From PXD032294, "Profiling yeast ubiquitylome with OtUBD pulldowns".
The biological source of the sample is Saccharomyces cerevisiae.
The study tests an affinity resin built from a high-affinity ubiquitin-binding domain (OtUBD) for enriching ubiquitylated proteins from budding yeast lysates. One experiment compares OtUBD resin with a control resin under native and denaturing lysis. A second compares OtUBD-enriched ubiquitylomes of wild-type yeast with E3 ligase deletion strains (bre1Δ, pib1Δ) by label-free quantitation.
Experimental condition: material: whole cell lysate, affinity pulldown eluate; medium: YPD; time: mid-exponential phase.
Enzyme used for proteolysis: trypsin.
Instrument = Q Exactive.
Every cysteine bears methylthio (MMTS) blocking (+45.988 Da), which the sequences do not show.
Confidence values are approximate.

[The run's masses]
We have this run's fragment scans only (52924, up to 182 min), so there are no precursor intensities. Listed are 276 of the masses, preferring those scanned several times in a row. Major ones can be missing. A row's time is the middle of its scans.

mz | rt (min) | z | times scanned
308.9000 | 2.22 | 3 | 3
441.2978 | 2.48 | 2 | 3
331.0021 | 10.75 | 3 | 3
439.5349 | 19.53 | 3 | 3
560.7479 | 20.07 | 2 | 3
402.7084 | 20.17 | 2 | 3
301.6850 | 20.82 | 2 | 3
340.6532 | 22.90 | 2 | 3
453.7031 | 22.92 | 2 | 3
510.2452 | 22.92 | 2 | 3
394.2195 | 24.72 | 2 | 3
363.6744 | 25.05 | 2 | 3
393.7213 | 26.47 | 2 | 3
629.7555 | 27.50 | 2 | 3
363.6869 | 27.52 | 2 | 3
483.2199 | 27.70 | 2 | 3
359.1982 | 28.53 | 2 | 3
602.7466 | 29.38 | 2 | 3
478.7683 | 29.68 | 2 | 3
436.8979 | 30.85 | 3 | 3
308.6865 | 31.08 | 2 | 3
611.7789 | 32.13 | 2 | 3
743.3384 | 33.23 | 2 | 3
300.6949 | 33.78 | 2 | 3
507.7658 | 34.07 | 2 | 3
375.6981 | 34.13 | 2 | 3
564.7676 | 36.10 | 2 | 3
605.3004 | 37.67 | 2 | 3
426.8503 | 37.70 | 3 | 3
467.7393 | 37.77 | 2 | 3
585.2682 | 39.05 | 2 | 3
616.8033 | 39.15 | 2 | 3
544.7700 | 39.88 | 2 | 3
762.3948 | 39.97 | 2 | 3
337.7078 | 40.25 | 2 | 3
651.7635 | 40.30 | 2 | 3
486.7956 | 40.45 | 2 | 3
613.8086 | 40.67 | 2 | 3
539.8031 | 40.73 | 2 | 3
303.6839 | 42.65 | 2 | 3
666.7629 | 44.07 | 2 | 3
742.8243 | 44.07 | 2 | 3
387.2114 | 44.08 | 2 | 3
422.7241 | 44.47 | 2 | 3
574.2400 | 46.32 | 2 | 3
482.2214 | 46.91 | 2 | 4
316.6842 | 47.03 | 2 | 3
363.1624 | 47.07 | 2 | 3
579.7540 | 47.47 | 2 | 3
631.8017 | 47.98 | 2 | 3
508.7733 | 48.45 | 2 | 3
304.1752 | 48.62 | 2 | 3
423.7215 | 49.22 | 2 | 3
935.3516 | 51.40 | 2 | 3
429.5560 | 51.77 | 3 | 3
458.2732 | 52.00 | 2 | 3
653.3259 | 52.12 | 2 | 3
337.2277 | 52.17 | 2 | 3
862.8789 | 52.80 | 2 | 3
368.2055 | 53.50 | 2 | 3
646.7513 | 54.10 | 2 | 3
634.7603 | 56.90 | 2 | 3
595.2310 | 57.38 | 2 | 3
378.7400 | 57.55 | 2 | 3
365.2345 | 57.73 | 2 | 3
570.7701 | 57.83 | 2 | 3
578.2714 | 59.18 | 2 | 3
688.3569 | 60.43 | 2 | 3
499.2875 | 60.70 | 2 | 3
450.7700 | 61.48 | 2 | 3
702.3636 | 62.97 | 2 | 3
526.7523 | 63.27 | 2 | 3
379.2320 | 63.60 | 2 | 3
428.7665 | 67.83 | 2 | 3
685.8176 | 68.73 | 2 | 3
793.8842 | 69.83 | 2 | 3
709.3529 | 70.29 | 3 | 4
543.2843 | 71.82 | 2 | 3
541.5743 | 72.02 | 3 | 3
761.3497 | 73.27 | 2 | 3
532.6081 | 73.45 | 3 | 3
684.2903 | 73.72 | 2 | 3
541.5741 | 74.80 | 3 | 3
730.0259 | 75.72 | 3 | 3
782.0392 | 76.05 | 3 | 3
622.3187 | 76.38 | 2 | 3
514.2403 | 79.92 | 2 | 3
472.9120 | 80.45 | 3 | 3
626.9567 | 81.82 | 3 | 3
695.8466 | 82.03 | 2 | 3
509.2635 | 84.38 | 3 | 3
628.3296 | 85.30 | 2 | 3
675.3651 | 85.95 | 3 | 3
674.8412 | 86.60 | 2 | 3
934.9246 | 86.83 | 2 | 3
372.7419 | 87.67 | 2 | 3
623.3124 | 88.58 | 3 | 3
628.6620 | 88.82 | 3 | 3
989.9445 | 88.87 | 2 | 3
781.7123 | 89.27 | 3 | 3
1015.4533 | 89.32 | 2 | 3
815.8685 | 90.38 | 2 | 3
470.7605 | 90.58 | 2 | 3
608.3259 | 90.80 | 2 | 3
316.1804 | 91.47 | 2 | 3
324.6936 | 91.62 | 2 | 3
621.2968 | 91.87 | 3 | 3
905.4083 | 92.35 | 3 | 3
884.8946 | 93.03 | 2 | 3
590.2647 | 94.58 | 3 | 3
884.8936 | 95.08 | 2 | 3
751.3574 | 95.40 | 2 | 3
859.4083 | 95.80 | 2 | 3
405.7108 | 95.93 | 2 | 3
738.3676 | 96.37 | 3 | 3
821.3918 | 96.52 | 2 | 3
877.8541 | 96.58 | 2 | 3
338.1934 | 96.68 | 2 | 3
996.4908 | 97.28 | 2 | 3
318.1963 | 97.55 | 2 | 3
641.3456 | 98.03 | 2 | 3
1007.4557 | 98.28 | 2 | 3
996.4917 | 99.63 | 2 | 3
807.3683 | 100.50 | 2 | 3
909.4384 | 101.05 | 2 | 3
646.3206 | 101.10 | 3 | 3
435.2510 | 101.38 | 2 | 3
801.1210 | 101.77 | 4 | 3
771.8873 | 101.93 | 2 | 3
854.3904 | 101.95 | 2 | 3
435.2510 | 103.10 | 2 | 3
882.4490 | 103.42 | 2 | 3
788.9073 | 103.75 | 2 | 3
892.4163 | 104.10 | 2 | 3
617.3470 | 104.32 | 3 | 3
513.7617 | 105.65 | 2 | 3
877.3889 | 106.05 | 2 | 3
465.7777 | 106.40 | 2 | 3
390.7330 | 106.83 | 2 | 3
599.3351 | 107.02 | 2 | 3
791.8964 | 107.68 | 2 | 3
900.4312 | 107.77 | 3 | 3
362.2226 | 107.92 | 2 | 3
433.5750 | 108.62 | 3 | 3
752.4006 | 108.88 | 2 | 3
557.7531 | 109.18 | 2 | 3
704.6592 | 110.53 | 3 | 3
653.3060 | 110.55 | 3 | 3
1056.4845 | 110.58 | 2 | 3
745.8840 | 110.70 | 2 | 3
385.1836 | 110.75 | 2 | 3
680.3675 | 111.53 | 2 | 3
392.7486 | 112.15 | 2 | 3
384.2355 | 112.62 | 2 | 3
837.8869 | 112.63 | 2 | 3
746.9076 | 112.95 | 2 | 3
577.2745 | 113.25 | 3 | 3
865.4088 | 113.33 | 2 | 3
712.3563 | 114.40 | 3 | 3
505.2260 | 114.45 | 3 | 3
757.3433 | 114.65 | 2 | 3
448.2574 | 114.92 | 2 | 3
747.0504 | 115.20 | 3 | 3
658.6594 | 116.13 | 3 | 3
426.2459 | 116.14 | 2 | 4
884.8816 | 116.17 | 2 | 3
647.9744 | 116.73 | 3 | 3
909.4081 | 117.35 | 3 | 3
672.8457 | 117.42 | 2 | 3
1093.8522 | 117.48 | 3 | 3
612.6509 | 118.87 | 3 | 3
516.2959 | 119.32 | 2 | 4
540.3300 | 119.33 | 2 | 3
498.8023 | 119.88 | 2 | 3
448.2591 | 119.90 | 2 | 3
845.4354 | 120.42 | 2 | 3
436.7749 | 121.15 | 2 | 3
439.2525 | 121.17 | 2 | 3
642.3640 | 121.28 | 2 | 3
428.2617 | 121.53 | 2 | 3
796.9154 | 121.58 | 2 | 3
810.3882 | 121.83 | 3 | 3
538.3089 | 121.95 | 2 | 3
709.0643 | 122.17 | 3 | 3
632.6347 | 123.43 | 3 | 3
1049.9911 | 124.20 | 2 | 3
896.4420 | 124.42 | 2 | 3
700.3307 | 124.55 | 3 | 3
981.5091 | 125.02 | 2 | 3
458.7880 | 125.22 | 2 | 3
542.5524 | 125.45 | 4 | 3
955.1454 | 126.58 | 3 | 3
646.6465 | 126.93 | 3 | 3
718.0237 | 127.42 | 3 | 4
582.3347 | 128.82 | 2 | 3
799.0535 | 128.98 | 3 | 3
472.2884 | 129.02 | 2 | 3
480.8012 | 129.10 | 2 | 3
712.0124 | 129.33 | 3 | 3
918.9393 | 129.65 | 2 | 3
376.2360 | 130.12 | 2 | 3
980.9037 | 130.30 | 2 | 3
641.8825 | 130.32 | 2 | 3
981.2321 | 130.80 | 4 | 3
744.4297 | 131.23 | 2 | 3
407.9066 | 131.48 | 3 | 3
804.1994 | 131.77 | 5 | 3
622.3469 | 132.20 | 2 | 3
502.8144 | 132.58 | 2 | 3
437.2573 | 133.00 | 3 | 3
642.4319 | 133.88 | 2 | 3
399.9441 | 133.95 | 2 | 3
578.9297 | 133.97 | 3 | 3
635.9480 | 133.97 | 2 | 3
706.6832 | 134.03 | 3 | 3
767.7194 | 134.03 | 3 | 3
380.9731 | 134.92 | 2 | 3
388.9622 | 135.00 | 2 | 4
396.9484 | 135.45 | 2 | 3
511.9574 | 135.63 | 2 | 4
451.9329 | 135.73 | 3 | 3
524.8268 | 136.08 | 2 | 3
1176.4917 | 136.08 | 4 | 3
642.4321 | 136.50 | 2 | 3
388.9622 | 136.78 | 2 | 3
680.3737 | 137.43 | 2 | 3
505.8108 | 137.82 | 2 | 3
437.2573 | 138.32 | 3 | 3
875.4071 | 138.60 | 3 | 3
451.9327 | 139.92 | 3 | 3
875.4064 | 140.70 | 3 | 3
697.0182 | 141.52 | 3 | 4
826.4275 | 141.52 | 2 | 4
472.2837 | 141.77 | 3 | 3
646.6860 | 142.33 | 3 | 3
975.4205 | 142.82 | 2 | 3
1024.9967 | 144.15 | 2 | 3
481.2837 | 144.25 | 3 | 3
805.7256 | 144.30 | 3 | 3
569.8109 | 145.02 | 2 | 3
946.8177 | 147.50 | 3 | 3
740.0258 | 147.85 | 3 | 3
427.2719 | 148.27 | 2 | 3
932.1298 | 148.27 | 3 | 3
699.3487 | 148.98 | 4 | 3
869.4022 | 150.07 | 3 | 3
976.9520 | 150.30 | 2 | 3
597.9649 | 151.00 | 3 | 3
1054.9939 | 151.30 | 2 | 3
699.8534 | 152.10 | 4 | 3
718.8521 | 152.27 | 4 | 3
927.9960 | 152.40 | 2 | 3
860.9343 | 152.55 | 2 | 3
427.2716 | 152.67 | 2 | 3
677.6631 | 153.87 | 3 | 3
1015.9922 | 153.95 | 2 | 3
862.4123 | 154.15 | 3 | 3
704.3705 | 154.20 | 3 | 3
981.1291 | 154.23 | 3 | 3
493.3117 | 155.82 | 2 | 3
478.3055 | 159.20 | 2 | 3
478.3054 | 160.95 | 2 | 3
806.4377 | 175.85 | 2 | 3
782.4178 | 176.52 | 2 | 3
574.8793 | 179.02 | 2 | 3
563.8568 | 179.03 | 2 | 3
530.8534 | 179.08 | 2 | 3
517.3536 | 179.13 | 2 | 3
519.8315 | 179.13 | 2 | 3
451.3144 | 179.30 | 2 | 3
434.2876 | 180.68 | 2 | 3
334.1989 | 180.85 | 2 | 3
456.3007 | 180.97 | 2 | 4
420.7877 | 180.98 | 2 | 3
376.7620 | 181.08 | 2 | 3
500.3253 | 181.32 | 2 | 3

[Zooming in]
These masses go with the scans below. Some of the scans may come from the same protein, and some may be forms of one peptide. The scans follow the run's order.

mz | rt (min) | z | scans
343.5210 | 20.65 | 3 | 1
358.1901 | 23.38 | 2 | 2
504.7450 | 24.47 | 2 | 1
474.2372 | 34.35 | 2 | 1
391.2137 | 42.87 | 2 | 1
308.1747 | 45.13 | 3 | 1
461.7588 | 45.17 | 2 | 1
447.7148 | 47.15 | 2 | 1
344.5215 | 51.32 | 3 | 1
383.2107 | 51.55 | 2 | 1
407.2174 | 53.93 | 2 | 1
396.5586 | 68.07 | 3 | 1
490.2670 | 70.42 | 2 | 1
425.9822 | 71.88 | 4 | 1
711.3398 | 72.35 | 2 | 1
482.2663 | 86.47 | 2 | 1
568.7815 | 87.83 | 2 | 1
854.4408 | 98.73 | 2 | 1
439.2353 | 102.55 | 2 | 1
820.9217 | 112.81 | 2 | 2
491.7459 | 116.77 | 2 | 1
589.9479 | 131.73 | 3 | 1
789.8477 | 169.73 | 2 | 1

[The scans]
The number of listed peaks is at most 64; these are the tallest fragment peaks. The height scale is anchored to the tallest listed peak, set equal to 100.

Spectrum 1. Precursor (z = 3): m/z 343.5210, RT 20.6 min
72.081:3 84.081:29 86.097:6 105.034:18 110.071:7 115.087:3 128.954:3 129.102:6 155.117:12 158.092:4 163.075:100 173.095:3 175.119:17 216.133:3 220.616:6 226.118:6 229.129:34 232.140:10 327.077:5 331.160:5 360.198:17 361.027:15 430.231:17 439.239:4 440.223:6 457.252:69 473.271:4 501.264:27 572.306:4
Possible peptides:
  KSDVAAPQGR 99%
Marked peaks: y1 at 175.12, y2 at 232.14, y3 at 360.20, y4 at 457.25, y4(2+) at 229.13, b2 at 216.13, b3 at 331.16, b4 at 430.23, b5 at 501.26, b6 at 572.31, y1-NH3 at 158.09, y4-H2O at 439.24, y4-NH3 at 440.22, y4-NH3(2+) at 220.62, a5 at 473.27, int PQ at 226.12, immonium V at 72.08, immonium K-NH3 at 84.08

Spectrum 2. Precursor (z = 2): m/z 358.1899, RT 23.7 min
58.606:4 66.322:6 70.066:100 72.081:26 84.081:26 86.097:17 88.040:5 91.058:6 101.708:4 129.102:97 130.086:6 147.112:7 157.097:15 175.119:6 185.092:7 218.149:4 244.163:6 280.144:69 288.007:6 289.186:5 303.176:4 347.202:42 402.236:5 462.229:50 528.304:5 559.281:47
Possible peptides:
  GVPDTAR 95%
Marked peaks: y1 at 175.12, y3 at 347.20, y4 at 462.23, y5 at 559.28, y5(2+) at 280.14, b2 at 157.10, a2 at 129.10, immonium P at 70.07, immonium V at 72.08, immonium D at 88.04

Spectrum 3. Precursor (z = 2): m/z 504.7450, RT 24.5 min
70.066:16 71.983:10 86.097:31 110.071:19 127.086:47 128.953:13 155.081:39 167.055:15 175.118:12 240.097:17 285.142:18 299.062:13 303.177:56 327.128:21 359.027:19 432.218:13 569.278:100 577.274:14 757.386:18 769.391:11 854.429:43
Possible peptides:
  [Gln->pyro-Glu]-QQSIHEQR 99%
Marked peaks: y1 at 175.12, y2 at 303.18, y3 at 432.22, y4 at 569.28, y4(2+) at 285.14, y6 at 769.39, b2 at 240.10, b3 at 327.13, b5 at 577.27, immonium L/I at 86.10, immonium H at 110.07

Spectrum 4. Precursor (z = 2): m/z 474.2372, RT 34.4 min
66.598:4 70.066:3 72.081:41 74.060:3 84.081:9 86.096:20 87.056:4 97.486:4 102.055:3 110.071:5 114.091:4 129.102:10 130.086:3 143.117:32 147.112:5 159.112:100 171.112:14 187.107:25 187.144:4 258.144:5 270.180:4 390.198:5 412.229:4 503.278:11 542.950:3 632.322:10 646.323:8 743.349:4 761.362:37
Possible peptides:
  SVEELNEK 99%
Marked peaks: y1 at 147.11, y3 at 390.20, y4 at 503.28, y5 at 632.32, y6 at 761.36, b2 at 187.11, y1-H2O at 129.10, y1-NH3 at 130.09, y2-H2O at 258.14, y6-H2O at 743.35, a2 at 159.11, immonium V at 72.08, immonium K-NH3 at 84.08, immonium L/I at 86.10, immonium N at 87.06, immonium E at 102.06

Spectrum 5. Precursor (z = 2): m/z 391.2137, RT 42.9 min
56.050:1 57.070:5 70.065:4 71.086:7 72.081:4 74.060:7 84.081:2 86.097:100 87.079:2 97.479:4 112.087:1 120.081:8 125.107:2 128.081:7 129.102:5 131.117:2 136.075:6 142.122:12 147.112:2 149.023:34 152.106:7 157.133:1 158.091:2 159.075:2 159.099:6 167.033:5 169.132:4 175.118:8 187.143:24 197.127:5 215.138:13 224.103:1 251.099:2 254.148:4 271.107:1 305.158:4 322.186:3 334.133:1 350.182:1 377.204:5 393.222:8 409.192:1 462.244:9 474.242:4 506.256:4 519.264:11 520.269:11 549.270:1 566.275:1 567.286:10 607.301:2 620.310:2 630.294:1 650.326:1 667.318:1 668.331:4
Possible peptides: no reliable match

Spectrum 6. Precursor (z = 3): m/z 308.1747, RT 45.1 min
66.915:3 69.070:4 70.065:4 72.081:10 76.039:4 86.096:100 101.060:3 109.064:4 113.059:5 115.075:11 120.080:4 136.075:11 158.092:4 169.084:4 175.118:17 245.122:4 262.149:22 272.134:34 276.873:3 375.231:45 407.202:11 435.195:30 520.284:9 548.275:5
Possible peptides:
  RDYIISR 99%
Marked peaks: y1 at 175.12, y2 at 262.15, y3 at 375.23, b2 at 272.13, b3 at 435.20, b4 at 548.28, y1-NH3 at 158.09, y2-NH3 at 245.12, a3 at 407.20, a4 at 520.28, immonium L/I at 86.10, immonium Y at 136.08

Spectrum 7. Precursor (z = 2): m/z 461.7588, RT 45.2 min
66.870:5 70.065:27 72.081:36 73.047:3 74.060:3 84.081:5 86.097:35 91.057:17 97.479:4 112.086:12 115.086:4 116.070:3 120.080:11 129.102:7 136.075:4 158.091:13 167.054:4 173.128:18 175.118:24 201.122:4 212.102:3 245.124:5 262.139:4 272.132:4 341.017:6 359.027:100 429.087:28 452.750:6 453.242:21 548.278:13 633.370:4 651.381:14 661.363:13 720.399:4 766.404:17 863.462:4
Same neutral mass as scan 6, in a different charge state and at about the same time. Shared peaks include scan 6's b2, b4 and y1.
Possible peptides:
  RDYIISR 99%
Marked peaks: y1 at 175.12, y5 at 651.38, y6 at 766.40, b2 at 272.13, b4 at 548.28, b5 at 661.36, y1-NH3 at 158.09, y2-NH3 at 245.12, y5-H2O at 633.37, p-H2O(2+) at 452.75, p-NH3(2+) at 453.24, immonium L/I at 86.10, immonium R-NH3 at 112.09, immonium Y at 136.08

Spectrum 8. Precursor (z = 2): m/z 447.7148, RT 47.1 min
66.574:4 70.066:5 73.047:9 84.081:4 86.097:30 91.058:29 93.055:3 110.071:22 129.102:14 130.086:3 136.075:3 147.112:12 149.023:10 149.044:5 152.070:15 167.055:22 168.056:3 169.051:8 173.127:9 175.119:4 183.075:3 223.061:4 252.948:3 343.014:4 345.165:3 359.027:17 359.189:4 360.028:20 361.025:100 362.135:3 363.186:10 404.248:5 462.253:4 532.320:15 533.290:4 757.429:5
Possible peptides: no confident match

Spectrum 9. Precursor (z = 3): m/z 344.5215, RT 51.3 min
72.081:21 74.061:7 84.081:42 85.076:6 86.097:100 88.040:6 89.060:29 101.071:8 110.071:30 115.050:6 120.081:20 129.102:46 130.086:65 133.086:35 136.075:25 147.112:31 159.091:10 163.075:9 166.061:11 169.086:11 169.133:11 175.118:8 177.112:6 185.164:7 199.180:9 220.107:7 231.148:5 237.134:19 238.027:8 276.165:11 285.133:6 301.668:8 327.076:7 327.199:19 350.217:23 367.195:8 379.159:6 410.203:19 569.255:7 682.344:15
Possible peptides:
  LVHLSN[Deamidated]GYK 95%
Marked peaks: y1 at 147.11, y1(2+) at 74.06, y3 at 367.20, y5 at 569.26, y5(2+) at 285.13, y6 at 682.34, y7(2+) at 410.20, b3 at 350.22, y1-H2O at 129.10, y1-NH3 at 130.09, a2 at 185.16, int VH at 237.13, immonium V at 72.08, immonium K-NH3 at 84.08, immonium L/I at 86.10, immonium H at 110.07, immonium Y at 136.08

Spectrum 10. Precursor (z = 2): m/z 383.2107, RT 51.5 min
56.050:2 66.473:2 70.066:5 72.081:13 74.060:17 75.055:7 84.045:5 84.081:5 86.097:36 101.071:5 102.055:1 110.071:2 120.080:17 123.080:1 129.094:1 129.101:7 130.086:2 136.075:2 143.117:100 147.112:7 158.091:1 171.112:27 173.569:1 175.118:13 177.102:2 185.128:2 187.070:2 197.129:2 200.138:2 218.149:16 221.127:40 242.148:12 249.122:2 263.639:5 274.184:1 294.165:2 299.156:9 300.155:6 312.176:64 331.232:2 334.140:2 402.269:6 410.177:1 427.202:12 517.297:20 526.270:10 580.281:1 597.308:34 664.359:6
Possible peptides:
  TFDAIAK 80%
  TFADLAK 15%
The fragments do not clearly separate these candidates.
Marked peaks under the best match: y1 at 147.11, y2 at 218.15, y3 at 331.23, y4 at 402.27, y5 at 517.30, y6 at 664.36, b2 at 249.12, y1-H2O at 129.10, y1-NH3 at 130.09, y2-H2O at 200.14, a1 at 74.06, a2 at 221.13, int DAI at 300.16, int FDA at 334.14, immonium K-NH3 at 84.08, immonium L/I at 86.10, immonium F at 120.08

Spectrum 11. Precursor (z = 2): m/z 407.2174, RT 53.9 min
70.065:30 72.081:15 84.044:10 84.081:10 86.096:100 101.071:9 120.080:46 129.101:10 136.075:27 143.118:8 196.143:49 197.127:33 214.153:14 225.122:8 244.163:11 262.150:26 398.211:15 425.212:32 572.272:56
Possible peptides: no peptide assigned

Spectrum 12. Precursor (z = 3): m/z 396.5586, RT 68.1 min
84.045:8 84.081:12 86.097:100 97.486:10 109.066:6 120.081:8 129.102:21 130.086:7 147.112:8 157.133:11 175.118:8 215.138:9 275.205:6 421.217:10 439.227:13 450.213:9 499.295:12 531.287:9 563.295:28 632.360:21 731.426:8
Possible peptides: unknown

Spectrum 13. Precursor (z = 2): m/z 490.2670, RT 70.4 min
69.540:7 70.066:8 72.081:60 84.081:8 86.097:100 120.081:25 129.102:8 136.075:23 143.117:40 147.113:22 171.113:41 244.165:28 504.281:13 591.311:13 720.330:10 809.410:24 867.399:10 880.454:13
Possible peptides:
  VAAFSPYPK 99%
Marked peaks: y1 at 147.11, y2 at 244.17, y4 at 504.28, y5 at 591.31, y7 at 809.41, y8 at 880.45, b2 at 171.11, y1-H2O at 129.10, a2 at 143.12, immonium P at 70.07, immonium V at 72.08, immonium K-NH3 at 84.08, immonium F at 120.08, immonium Y at 136.08

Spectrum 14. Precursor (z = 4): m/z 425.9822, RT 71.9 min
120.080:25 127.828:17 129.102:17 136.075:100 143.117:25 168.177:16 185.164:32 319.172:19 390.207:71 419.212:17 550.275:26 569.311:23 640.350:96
Possible peptides:
  RLEETHAVYLVASGR 90%
Marked peaks: y3 at 319.17, y4 at 390.21, b7(2+) at 419.21, b9(2+) at 550.28, immonium Y at 136.08

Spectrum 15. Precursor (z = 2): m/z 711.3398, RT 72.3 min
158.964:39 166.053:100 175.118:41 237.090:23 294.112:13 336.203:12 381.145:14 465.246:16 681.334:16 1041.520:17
Possible peptides:
  VVHEFSVTAASGAM[Oxidation] 90%
Marked peaks: y1 at 166.05, y2 at 237.09, y3 at 294.11, y4 at 381.15, b3 at 336.20, b4 at 465.25, b6-H2O at 681.33

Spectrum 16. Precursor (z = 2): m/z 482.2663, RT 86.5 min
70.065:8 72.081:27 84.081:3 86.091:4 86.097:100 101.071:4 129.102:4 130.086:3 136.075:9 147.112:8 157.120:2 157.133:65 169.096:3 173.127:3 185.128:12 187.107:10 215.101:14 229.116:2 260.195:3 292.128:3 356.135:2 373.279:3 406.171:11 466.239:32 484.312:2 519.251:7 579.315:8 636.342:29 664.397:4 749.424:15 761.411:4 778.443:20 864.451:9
Possible peptides:
  VDLGIGAYR 99%
Marked peaks: y4 at 466.24, y5 at 579.32, y6 at 636.34, y7 at 749.42, y8 at 864.45, b2 at 215.10, a2 at 187.11, int DL at 229.12, int GAY at 292.13, immonium V at 72.08, immonium L/I at 86.10, immonium Y at 136.08

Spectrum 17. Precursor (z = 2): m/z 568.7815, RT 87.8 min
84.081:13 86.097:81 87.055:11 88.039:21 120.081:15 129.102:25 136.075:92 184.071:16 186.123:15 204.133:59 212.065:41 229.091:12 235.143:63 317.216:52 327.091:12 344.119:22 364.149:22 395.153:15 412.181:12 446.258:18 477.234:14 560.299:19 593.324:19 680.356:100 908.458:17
Possible peptides:
  NNDISFEIGK 99%
Marked peaks: y2 at 204.13, y3 at 317.22, y4 at 446.26, y5 at 593.32, y6 at 680.36, y8 at 908.46, b2 at 229.09, b3 at 344.12, y1-H2O at 129.10, y2-H2O at 186.12, b2-NH3 at 212.07, b3-NH3 at 327.09, a1 at 87.06, int SFE at 364.15, int ISFE at 477.23, immonium K-NH3 at 84.08, immonium L/I at 86.10, immonium D at 88.04, immonium F at 120.08

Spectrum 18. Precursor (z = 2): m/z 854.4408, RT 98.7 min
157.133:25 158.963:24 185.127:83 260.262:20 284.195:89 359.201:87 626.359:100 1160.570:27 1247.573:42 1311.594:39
Possible peptides:
  AIVLSGGSSM[Oxidation]YPGLPSR 90%
Marked peaks: y3 at 359.20, y6 at 626.36, y13 at 1311.59, b2 at 185.13, b3 at 284.20, y12-CH4SO at 1160.57, a2 at 157.13

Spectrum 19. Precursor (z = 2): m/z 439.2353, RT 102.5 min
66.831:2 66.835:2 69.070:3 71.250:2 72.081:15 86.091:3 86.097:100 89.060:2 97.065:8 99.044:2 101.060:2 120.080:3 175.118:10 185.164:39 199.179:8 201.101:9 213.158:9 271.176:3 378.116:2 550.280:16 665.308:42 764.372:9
Possible peptides:
  IVDCIIR 98%
Marked peaks: y1 at 175.12, y4 at 550.28, y5 at 665.31, y6 at 764.37, b2 at 213.16, y2-NH3 at 271.18, a2 at 185.16, immonium V at 72.08, immonium L/I at 86.10

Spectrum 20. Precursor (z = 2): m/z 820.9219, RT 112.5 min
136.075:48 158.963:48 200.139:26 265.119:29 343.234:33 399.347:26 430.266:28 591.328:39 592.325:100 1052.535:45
Possible peptides:
  YTNPLFM[Oxidation]QSISPVK 90%
Marked peaks: y3 at 343.23, y4 at 430.27, y9 at 1052.54, b2 at 265.12, immonium Y at 136.08

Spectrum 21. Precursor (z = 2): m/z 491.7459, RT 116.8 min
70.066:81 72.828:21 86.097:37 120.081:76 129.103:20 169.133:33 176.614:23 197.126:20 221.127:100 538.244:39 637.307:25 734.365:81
Possible peptides:
  TFPVCTIR 90%
Marked peaks: y4 at 538.24, y5 at 637.31, y6 at 734.37, a2 at 221.13, int PV-CO at 169.13, int PV at 197.13, immonium P at 70.07, immonium L/I at 86.10, immonium F at 120.08

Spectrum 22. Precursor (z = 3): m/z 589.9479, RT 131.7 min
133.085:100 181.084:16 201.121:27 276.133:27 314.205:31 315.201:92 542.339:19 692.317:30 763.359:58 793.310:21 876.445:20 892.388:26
Possible peptides:
  KATVDECVLADFDPAK 90%
Marked peaks: y3 at 315.20, y6 at 692.32, y7 at 763.36, y8 at 876.45, b7 at 793.31, b8 at 892.39, y2-NH3 at 201.12

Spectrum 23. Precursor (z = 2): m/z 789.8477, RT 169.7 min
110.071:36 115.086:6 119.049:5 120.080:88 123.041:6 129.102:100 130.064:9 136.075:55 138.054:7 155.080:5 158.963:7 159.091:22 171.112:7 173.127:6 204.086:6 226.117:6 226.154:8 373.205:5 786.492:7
Possible peptides: no peptide assigned

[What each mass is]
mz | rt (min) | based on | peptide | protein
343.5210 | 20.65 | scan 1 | KSDVAAPQGR | LAT1
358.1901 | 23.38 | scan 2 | GVPDTAR | ACO1
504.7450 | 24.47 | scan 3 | [Gln->pyro-Glu]-QQSIHEQR | CDC37
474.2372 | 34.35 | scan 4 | SVEELNEK | AAH1
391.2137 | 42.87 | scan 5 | no label | -
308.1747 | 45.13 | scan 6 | RDYIISR | FAS1
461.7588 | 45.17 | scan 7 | RDYIISR | FAS1
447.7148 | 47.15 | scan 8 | no label | -
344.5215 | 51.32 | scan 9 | LVHLSN[Deamidated]GYK | FAS1
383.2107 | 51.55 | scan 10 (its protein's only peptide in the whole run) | TFDAIAK (uncertain) | GPP2, if the peptide is right (rests on one peptide)
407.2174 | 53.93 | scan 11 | no label | -
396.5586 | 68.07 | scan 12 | no label | -
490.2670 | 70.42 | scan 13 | VAAFSPYPK | TUM1
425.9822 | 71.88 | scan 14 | RLEETHAVYLVASGR | AAT2
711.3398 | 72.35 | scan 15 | VVHEFSVTAASGAM[Oxidation] | CLU1
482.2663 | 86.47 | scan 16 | VDLGIGAYR | AAT2
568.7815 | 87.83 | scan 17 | NNDISFEIGK | CLU1
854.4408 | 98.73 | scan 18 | AIVLSGGSSM[Oxidation]YPGLPSR | ARP2
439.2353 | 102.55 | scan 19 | IVDCIIR | FAS1
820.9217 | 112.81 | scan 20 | YTNPLFM[Oxidation]QSISPVK | PHO88
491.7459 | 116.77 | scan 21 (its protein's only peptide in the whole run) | TFPVCTIR | UBA2 (rests on one peptide)
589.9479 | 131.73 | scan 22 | KATVDECVLADFDPAK | YDJ1
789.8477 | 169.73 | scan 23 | no label | -

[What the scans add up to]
- Scans 6, 7, 9 and 19: 3 peptides of Fatty acid synthase subunit beta (FAS1, P07149). These scans cover residues 479-485, 888-894 and 1350-1358 of its 2051 residues.
- Scans 14 and 16: 2 peptides of Aspartate aminotransferase, cytoplasmic (AAT2, P23542). These scans cover residues 33-41 and 373-387 of its 418 residues.
- Scans 15 and 17: 2 peptides of Clustered mitochondria protein 1 (CLU1, Q03690). These scans cover residues 40-49 and 389-402 of its 1277 residues.